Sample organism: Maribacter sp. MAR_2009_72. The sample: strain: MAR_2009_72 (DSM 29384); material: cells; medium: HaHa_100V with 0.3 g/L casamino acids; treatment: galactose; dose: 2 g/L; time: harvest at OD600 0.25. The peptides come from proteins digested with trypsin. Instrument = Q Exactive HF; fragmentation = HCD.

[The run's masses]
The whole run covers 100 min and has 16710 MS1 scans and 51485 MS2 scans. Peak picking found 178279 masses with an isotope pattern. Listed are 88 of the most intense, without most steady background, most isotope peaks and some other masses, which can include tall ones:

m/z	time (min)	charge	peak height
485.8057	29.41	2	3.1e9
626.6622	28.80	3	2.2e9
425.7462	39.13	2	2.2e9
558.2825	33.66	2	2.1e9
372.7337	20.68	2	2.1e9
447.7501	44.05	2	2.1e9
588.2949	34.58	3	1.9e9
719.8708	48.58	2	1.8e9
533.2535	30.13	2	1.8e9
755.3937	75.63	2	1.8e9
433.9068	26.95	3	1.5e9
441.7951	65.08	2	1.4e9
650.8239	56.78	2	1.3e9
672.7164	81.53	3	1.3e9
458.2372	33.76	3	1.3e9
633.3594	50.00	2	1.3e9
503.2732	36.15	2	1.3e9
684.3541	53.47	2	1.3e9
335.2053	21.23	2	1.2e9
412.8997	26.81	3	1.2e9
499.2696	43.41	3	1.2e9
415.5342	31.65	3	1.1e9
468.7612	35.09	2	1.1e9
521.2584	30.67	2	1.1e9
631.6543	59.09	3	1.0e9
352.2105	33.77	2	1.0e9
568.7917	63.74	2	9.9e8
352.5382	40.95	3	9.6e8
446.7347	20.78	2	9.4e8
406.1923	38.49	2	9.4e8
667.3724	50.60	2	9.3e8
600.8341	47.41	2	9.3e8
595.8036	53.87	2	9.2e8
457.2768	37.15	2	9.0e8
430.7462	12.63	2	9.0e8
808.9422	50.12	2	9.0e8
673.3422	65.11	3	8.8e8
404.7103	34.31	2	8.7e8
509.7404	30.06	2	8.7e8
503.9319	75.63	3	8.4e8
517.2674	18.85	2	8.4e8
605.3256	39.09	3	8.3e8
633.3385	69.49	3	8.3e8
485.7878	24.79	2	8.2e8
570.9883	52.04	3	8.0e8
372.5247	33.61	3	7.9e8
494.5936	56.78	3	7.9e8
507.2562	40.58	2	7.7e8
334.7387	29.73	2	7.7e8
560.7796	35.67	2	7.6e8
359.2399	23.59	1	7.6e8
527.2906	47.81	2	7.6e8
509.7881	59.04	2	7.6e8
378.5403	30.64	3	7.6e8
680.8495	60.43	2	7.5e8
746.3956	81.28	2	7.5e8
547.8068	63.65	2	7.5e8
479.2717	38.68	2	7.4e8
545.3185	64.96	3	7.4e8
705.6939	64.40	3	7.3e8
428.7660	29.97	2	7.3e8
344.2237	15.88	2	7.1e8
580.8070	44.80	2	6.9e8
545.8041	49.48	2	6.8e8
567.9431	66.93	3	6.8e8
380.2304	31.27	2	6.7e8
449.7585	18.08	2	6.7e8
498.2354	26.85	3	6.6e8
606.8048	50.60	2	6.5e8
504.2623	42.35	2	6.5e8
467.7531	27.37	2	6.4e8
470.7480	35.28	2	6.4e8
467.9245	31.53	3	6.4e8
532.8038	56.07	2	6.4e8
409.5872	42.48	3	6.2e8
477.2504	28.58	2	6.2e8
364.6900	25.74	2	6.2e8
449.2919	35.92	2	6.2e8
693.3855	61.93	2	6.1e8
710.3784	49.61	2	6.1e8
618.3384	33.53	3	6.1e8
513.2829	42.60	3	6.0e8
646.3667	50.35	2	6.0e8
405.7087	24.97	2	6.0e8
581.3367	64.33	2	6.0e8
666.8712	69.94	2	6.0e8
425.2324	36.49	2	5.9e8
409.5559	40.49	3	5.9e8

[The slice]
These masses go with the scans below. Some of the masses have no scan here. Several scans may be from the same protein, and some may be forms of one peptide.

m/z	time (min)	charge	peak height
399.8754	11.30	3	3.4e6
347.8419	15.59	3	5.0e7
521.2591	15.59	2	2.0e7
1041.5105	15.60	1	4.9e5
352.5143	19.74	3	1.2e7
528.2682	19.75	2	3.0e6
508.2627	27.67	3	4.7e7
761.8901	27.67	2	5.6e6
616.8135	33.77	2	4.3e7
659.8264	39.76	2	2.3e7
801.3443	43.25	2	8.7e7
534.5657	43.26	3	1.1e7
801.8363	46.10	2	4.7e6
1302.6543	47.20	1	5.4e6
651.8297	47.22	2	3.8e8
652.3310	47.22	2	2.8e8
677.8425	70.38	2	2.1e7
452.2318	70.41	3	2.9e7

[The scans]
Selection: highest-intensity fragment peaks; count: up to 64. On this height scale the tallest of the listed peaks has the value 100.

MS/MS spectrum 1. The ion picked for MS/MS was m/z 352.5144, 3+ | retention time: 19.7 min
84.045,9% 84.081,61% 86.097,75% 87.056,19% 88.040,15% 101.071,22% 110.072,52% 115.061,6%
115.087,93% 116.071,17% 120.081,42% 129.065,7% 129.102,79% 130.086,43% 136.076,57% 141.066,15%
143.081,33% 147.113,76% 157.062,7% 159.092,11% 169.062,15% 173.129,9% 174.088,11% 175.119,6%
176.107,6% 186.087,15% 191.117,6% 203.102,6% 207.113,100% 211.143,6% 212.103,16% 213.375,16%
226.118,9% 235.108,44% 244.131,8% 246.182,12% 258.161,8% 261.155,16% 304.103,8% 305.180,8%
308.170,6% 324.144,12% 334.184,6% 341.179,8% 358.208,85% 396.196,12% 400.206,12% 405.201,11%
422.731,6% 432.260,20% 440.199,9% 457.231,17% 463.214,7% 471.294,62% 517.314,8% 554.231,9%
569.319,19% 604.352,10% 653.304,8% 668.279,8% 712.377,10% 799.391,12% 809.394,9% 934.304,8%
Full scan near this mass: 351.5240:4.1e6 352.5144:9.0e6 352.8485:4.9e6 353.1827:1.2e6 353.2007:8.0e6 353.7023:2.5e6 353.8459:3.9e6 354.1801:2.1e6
Fragment annotation: imm K-NH3 at 84.081; imm N at 87.056; imm H at 110.072; a2 at 115.087; y1-H2O at 129.102; y1-NH3 at 130.086; b2 at 143.081; y1 at 147.113; imm W at 159.092; y2 at 246.182; y6++ at 400.206; y3 at 432.260; y7++ at 457.231; y4 at 569.319; y5 at 712.377
Likeliest peptide: AANSE[Methyl]HWVK (confidence 90%)
Source protein: RagB/SusD family nutrient uptake outer membrane protein (V1I91_14015, A0ABU7IW30, Maribacter cobaltidurans)

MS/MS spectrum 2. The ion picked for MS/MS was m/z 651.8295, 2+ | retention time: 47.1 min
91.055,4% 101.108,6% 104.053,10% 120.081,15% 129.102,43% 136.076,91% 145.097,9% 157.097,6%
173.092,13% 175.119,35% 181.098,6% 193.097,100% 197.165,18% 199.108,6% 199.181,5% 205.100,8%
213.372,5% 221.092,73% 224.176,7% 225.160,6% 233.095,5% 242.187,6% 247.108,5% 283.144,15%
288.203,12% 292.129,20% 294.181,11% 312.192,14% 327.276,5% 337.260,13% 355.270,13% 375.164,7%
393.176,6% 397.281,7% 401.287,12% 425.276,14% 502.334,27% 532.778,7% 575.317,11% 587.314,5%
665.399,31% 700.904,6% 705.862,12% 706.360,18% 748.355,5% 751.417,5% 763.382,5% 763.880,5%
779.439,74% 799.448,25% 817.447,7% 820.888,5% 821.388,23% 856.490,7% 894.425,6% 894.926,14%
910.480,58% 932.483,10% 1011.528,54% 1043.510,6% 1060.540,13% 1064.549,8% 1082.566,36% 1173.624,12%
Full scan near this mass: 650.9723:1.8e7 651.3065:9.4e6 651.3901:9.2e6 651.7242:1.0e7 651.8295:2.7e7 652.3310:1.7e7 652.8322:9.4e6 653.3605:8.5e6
Fragment annotation: imm M at 104.053; imm Y at 136.076; internal AT-CO at 145.097; internal AT at 173.092; y1 at 175.119; a2 at 193.097; internal TM-CO at 205.100; b2 at 221.092; internal TM at 233.095; y2 at 288.203; b3 at 292.129; b4-H2O at 375.164; b4 at 393.176; y3 at 401.287; y4 at 502.334; y9-H2O++ at 532.778; y5 at 665.399; y6 at 779.439; y7 at 910.480; y8 at 1011.528; y9-H2O at 1064.549; y9 at 1082.566
Likeliest peptide: GYATMNYTIIR (confidence 99%)
Source protein: RagB/SusD family nutrient uptake outer membrane protein (V1I91_14015, A0ABU7IW30, Maribacter cobaltidurans)

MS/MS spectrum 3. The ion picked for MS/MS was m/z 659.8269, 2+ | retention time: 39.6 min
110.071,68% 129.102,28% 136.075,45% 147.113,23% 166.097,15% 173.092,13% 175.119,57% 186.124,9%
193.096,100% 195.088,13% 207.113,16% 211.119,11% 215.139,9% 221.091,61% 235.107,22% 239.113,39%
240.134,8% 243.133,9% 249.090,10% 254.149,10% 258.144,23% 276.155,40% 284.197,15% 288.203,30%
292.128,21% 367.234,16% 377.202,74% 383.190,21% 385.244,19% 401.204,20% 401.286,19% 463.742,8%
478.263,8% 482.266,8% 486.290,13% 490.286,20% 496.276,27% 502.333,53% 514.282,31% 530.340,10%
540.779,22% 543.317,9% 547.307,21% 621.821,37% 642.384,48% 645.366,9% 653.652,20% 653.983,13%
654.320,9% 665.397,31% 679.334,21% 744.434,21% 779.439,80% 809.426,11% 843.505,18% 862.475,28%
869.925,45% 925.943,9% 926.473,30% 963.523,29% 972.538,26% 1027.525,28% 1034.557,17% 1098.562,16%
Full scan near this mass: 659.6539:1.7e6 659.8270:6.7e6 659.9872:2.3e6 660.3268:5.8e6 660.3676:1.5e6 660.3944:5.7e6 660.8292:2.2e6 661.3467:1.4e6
Compared with scan 2, the neutral mass is about 15.99 Da heavier. Shared peaks include that scan's b2, b3, y1, y2, y3, y4, y5 and y6. Shifted by that mass: that scan's y7 to 926.473, y8 to 1027.525, y9 to 1098.562.
Fragment annotation: imm Y at 136.075; y1 at 175.119; a2 at 193.096; b2 at 221.091; y2 at 288.203; b3 at 292.128; y3 at 401.286; y7++ at 463.742; y4 at 502.333; y9-H2O++ at 540.779; y5 at 665.397; y6 at 779.439; y7-CH4SO at 862.475; y7 at 926.473; y8-CH4SO at 963.523; y8 at 1027.525; y9-CH4SO at 1034.557; y9 at 1098.562
Likeliest peptide: GYATM[Oxidation]NYTIIR (confidence 99%)
Source protein: RagB/SusD family nutrient uptake outer membrane protein (V1I91_14015, A0ABU7IW30, Maribacter cobaltidurans)

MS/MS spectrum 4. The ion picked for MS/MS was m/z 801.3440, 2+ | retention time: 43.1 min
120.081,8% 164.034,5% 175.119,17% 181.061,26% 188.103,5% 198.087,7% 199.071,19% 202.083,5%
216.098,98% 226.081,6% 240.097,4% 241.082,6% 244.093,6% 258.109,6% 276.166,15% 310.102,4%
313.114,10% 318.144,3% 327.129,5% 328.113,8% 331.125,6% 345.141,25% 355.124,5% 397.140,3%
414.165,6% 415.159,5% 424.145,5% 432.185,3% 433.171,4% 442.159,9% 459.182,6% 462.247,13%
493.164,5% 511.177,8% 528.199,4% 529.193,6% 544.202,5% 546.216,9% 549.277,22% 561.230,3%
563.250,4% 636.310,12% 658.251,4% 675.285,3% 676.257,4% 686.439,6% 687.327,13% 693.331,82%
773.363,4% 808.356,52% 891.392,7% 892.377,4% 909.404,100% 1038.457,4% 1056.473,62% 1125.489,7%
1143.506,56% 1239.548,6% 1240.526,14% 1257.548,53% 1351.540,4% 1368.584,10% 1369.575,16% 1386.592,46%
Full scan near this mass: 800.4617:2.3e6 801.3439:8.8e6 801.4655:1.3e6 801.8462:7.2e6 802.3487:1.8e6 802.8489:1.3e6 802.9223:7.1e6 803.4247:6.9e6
Fragment annotation: imm F at 120.081; y1 at 175.119; a2 at 188.103; b2-H2O at 198.087; b2-NH3 at 199.071; internal NS at 202.083; b2 at 216.098; internal EN-H2O at 226.081; internal QE-H2O at 240.097; internal EN at 244.093; internal QE at 258.109; y2 at 276.166; internal ENS-H2O at 313.114; b3-H2O at 327.129; b3-NH3 at 328.113; internal ENS at 331.125; b3 at 345.141; b4-NH3 at 442.159; b4 at 459.182; y3 at 462.247; b5-NH3 at 529.193; b5 at 546.216; y4 at 549.277; y10-H2O++ at 563.250; y5 at 636.310; b6-NH3 at 676.257; y6 at 693.331; y7 at 808.356; y8-H2O at 891.392; y8-NH3 at 892.377; y8 at 909.404; y9-H2O at 1038.457; y9 at 1056.473; y10-H2O at 1125.489; y10 at 1143.506; y11-H2O at 1239.548; y11-NH3 at 1240.526; y11 at 1257.548; y12-H2O at 1368.584; y12-NH3 at 1369.575; y12 at 1386.592
Likeliest peptide: SQENSFTDGSSWTR (confidence 99%)
Source protein: RagB/SusD family nutrient uptake outer membrane protein (V1I91_14015, A0ABU7IW30, Maribacter cobaltidurans)

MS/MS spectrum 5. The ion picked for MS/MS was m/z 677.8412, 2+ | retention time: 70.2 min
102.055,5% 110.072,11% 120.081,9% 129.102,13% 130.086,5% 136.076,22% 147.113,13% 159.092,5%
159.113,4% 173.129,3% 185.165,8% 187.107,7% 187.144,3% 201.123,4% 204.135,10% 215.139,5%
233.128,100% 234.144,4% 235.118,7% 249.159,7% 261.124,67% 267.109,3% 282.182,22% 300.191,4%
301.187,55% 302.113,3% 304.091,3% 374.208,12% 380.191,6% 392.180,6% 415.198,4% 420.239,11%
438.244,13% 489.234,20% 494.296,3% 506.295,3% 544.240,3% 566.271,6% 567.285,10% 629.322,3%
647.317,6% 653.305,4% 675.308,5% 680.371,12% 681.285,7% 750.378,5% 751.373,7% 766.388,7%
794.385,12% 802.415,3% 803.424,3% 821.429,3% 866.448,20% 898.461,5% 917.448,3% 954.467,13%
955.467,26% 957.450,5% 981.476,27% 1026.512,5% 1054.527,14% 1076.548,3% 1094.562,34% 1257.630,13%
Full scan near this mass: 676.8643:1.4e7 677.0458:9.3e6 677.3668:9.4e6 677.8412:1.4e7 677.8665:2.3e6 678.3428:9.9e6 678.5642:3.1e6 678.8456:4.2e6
Fragment annotation: imm E at 102.055; imm H at 110.072; y1-H2O at 129.102; y1-NH3 at 130.086; imm Y at 136.076; y1 at 147.113; imm W at 159.092; y2-NH3 at 187.107; y2 at 204.135; a2 at 233.128; internal HP at 235.118; b2 at 261.124; internal EH at 267.109; y3 at 301.187; internal DW at 302.113; b3 at 374.208; internal IEH at 380.191; internal YLD at 392.180; internal LDW at 415.198; y4 at 438.244; b4 at 489.234; internal DWIE at 544.240; internal WIEH at 566.271; y5 at 567.285; y10++ at 629.322; a5 at 647.317; b5 at 675.308; y6 at 680.371; y7 at 866.448; b7 at 917.448; y8 at 981.476; y9-H2O at 1076.548; y9 at 1094.562; y10 at 1257.630
Likeliest peptide: PYLDWIEHPGK (confidence 99%)
Source protein: RagB/SusD family nutrient uptake outer membrane protein (V1I91_14015, A0ABU7IW30, Maribacter cobaltidurans)

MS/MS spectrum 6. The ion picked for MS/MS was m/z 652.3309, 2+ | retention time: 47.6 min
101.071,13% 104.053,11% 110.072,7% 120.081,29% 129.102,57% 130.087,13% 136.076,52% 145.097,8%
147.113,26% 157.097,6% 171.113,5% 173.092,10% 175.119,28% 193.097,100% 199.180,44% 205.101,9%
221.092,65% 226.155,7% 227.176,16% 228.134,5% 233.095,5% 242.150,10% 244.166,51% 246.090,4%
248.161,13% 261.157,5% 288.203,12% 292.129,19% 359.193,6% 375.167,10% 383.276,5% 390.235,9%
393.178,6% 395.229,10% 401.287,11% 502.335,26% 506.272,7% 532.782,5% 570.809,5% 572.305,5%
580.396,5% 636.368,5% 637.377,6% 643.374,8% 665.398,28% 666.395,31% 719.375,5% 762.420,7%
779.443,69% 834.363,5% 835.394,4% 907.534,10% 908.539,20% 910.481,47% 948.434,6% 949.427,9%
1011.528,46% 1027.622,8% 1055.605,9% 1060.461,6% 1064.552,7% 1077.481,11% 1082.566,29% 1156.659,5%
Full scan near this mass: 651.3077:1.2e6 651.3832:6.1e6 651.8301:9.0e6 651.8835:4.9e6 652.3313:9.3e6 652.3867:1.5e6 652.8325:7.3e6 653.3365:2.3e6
Fragment annotation: imm M at 104.053; imm Y at 136.076; internal AT-CO at 145.097; internal AT at 173.092; y1 at 175.119; a2 at 193.097; internal II-CO at 199.180; internal TM-CO at 205.101; b2 at 221.092; internal II at 227.176; internal TM at 233.095; internal MN at 246.090; y2 at 288.203; b3 at 292.129; b4-H2O at 375.167; y3-H2O at 383.276; b4 at 393.178; y3 at 401.287; y4 at 502.335; y8++ at 506.272; y9-H2O++ at 532.782; y5 at 665.398; y6-NH3 at 762.420; y6 at 779.443; y7 at 910.481; y8 at 1011.528; y9-H2O at 1064.552; y9 at 1082.566
Likeliest peptide: GYATMNYTIIR picked at isotope +1 (confidence 99%)
Source protein: RagB/SusD family nutrient uptake outer membrane protein (V1I91_14015, A0ABU7IW30, Maribacter cobaltidurans)

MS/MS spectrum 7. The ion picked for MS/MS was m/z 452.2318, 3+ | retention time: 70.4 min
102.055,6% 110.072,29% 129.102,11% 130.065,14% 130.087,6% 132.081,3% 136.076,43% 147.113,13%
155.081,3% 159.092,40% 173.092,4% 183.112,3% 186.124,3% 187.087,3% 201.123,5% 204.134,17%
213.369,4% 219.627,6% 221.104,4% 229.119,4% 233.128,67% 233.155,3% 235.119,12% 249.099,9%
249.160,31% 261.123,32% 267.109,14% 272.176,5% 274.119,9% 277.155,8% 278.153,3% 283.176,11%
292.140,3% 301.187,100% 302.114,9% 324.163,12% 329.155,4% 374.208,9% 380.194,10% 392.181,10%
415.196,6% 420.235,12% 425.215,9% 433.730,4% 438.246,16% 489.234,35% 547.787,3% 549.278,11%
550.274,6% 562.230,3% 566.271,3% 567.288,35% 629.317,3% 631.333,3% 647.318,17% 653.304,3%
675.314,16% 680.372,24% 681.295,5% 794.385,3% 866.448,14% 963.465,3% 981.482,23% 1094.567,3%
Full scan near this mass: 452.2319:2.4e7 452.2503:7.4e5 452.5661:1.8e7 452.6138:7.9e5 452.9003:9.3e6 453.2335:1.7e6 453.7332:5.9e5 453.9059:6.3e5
Same neutral mass as scan 5, in a different charge state and at about the same time. The peaks in common include that scan's y3, y4, y5, y6, y7, y8, y9 and y10++.
Fragment annotation: imm E at 102.055; imm H at 110.072; y1-H2O at 129.102; y1-NH3 at 130.087; imm Y at 136.076; y1 at 147.113; internal PG at 155.081; imm W at 159.092; y2-H2O at 186.124; internal LD-CO at 201.123; y2 at 204.134; y4++ at 219.627; internal LD at 229.119; a2 at 233.128; internal HP at 235.119; internal EH-H2O at 249.099; internal YL-CO at 249.160; b2 at 261.123; internal EH at 267.109; internal DW-CO at 274.119; internal YL at 277.155; y3-H2O at 283.176; internal HPG at 292.140; y3 at 301.187; internal DW at 302.114; b3 at 374.208; internal IEH at 380.194; internal YLD at 392.181; internal LDW at 415.196; y4-H2O at 420.235; y7-NH3++ at 425.215; y7++ at 433.730; y4 at 438.246; b4 at 489.234; y9++ at 547.787; y5-H2O at 549.278; internal WIEH at 566.271; y5 at 567.288; y10++ at 629.317; a5 at 647.318; b5 at 675.314; y6 at 680.372; y7 at 866.448; y8-H2O at 963.465; y8 at 981.482; y9 at 1094.567
Likeliest peptide: PYLDWIEHPGK (confidence 99%)
Source protein: RagB/SusD family nutrient uptake outer membrane protein (V1I91_14015, A0ABU7IW30, Maribacter cobaltidurans)

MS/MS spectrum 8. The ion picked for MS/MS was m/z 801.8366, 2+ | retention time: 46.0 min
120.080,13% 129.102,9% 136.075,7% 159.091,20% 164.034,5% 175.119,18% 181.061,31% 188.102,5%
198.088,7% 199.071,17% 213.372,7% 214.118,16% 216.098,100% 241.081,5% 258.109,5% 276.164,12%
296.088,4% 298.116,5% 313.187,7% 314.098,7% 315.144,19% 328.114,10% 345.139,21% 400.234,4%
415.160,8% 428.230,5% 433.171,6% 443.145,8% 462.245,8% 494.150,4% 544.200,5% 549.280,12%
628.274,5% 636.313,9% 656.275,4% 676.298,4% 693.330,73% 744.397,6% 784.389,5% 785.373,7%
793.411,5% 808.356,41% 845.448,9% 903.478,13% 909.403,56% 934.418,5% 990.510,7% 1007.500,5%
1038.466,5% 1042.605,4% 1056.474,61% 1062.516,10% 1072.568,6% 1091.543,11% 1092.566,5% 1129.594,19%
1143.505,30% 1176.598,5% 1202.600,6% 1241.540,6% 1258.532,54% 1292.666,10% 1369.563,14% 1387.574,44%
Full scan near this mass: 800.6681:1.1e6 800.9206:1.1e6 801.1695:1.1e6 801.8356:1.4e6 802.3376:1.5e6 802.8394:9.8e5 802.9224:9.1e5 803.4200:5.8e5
Relative to scan 4, this peptide measures about 0.99 Da heavier. Recurring here: scan 4's y3, y4, y5, y6, y7, y8, y9 and y10. Moved by the same mass: that scan's y11 to 1258.532, y12 to 1387.574.
Fragment annotation: imm F at 120.080; imm W at 159.091; y1 at 175.119; a2 at 188.102; b2-H2O at 198.088; b2-NH3 at 199.071; b2 at 216.098; internal QE at 258.109; y2 at 276.164; b3-NH3 at 328.114; b3 at 345.139; b4-NH3 at 443.145; y3 at 462.245; y4 at 549.280; y5 at 636.313; y6-NH3 at 676.298; y6 at 693.330; y7 at 808.356; y8 at 909.403; y9-H2O at 1038.466; y9 at 1056.474; y10 at 1143.505; y11 at 1258.532; y12-H2O at 1369.563; y12 at 1387.574
Likeliest peptide: SQEN[Deamidated]SFTDGSSWTR (confidence 99%)
Source protein: RagB/SusD family nutrient uptake outer membrane protein (V1I91_14015, A0ABU7IW30, Maribacter cobaltidurans)

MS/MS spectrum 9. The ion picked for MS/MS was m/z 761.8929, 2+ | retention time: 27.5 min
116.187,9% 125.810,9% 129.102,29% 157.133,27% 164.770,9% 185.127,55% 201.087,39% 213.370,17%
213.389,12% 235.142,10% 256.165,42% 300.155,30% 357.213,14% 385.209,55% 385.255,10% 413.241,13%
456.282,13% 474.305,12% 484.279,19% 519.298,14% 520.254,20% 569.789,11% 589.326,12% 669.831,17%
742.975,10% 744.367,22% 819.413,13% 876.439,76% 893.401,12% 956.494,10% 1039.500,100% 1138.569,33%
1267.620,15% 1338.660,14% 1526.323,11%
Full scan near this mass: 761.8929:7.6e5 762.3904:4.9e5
Fragment annotation: y1-H2O at 129.102; a2 at 157.133; b2 at 185.127; internal AE at 201.087; b3 at 256.165; internal AEV at 300.155; a4 at 357.213; b4 at 385.209; y3-H2O at 385.255; internal LAEV at 413.241; a5 at 456.282; y4 at 474.305; b5 at 484.279; y9++ at 520.254; y10++ at 569.789; y5 at 589.326; y12++ at 669.831; y7 at 819.413; y8 at 876.439; y9 at 1039.500; y10 at 1138.569; y11 at 1267.620; y12 at 1338.660
Likeliest peptide: ALAEVYGTEDAKQK (confidence 99%)

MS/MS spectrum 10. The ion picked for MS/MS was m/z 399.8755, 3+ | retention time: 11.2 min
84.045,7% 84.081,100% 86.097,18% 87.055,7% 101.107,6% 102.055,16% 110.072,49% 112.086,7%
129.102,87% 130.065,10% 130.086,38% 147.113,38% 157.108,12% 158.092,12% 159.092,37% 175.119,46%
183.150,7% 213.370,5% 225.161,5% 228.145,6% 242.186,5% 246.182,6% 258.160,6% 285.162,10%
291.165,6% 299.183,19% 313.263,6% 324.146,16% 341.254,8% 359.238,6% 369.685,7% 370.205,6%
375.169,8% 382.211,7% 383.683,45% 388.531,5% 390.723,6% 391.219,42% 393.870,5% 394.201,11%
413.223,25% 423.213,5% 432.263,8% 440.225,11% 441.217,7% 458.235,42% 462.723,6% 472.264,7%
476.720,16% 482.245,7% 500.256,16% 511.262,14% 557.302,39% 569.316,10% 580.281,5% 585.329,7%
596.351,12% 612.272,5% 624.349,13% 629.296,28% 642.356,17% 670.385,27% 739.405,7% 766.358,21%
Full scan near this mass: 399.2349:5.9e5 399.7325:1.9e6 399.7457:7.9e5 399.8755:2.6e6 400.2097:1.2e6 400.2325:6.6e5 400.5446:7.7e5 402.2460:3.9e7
Against scan 1, this peptide measures about 142.08 Da heavier. Shared peaks include scan 1's y1, y2, y3 and y4.
Fragment annotation: imm E-H2O at 84.045; imm K-NH3 at 84.081; imm N at 87.055; imm K at 101.107; imm E at 102.055; imm H at 110.072; imm R-NH3 at 112.086; y1-H2O at 129.102; y1-NH3 at 130.086; y1 at 147.113; imm W at 159.092; b2 at 228.145; y2 at 246.182; y4++ at 285.162; b3 at 299.183; b7-NH3++ at 375.169; b7++ at 383.683; p-H2O+++ at 393.870; p-NH3+++ at 394.201; b4 at 413.223; internal HWV at 423.213; y3 at 432.263; y7-H2O++ at 441.217; a5 at 472.264; b8++ at 476.720; b5-H2O at 482.245; b5 at 500.256; y4 at 569.316; b6-NH3 at 612.272; b6 at 629.296; b7 at 766.358
Likeliest peptide: RAANSEHWVK (confidence 99%)
Source protein: RagB/SusD family nutrient uptake outer membrane protein (V1I91_14015, A0ABU7IW30, Maribacter cobaltidurans)

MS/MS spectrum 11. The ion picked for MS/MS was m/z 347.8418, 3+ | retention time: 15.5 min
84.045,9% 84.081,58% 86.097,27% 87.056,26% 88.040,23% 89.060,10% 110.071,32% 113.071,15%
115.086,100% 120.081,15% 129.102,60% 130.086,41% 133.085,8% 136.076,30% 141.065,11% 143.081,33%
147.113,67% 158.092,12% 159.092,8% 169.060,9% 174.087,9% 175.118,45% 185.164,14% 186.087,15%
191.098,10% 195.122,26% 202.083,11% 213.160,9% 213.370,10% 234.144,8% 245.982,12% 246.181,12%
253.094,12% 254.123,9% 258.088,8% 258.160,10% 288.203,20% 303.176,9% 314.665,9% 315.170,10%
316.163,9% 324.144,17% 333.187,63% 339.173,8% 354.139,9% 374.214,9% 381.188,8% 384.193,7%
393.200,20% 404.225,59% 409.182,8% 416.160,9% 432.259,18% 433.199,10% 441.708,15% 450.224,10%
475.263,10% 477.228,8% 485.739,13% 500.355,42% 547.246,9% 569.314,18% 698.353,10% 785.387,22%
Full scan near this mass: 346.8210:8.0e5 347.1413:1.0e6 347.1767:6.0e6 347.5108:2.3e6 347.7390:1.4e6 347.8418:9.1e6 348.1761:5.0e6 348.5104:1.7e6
Compared with scan 1, the neutral mass is about 14.02 Da lighter. The peaks in common include scan 1's b2, y1, y2, y3 and y4. Moved by the same mass, divided by the ion's charge: that scan's y5 to 698.353, y6++ to 393.200, y7++ to 450.224.
Fragment annotation: imm E-H2O at 84.045; imm K-NH3 at 84.081; imm N at 87.056; imm H at 110.071; a2 at 115.086; y1-H2O at 129.102; y1-NH3 at 130.086; b2 at 143.081; y1 at 147.113; imm W at 159.092; y2 at 246.181; internal SEH at 354.139; y6-H2O++ at 384.193; y6++ at 393.200; y3 at 432.259; y7-NH3++ at 441.708; y7++ at 450.224; y8-NH3++ at 477.228; y8++ at 485.739; y4 at 569.314; y5 at 698.353; y6 at 785.387
Likeliest peptide: AANSEHWVK (confidence 99%)
Source protein: RagB/SusD family nutrient uptake outer membrane protein (V1I91_14015, A0ABU7IW30, Maribacter cobaltidurans)

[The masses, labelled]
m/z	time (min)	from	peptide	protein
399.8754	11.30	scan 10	RAANSEHWVK	RagB/SusD family nutrient uptake outer membrane protein (A0ABU7IW30)
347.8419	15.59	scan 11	AANSEHWVK	RagB/SusD family nutrient uptake outer membrane protein (A0ABU7IW30)
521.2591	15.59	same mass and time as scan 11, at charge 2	AANSEHWVK	RagB/SusD family nutrient uptake outer membrane protein (A0ABU7IW30)
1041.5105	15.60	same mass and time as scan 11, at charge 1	AANSEHWVK	RagB/SusD family nutrient uptake outer membrane protein (A0ABU7IW30)
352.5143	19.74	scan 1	AANSE[Methyl]HWVK	RagB/SusD family nutrient uptake outer membrane protein (A0ABU7IW30)
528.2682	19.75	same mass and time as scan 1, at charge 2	AANSE[Methyl]HWVK	RagB/SusD family nutrient uptake outer membrane protein (A0ABU7IW30)
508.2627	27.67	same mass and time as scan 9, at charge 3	ALAEVYGTEDAKQK	-
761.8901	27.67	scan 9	ALAEVYGTEDAKQK	-
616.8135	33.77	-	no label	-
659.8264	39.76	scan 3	GYATM[Oxidation]NYTIIR	RagB/SusD family nutrient uptake outer membrane protein (A0ABU7IW30)
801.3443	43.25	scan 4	SQENSFTDGSSWTR	RagB/SusD family nutrient uptake outer membrane protein (A0ABU7IW30)
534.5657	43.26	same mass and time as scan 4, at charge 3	SQENSFTDGSSWTR	RagB/SusD family nutrient uptake outer membrane protein (A0ABU7IW30)
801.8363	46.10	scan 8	SQEN[Deamidated]SFTDGSSWTR	RagB/SusD family nutrient uptake outer membrane protein (A0ABU7IW30)
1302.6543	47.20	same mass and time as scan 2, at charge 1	GYATMNYTIIR	RagB/SusD family nutrient uptake outer membrane protein (A0ABU7IW30)
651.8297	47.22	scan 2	GYATMNYTIIR	RagB/SusD family nutrient uptake outer membrane protein (A0ABU7IW30)
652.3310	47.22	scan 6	GYATMNYTIIR picked at isotope +1	RagB/SusD family nutrient uptake outer membrane protein (A0ABU7IW30)
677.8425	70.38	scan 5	PYLDWIEHPGK	RagB/SusD family nutrient uptake outer membrane protein (A0ABU7IW30)
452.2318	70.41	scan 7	PYLDWIEHPGK	RagB/SusD family nutrient uptake outer membrane protein (A0ABU7IW30)

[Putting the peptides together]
- Scans 1, 2, 3, 4, 5, 6, 7, 8, 10 and 11: 5 peptides of RagB/SusD family nutrient uptake outer membrane protein (V1I91_14015, A0ABU7IW30, Maribacter cobaltidurans). These scans cover residues 378-388, 410-434 and 465-474 of its 580 residues.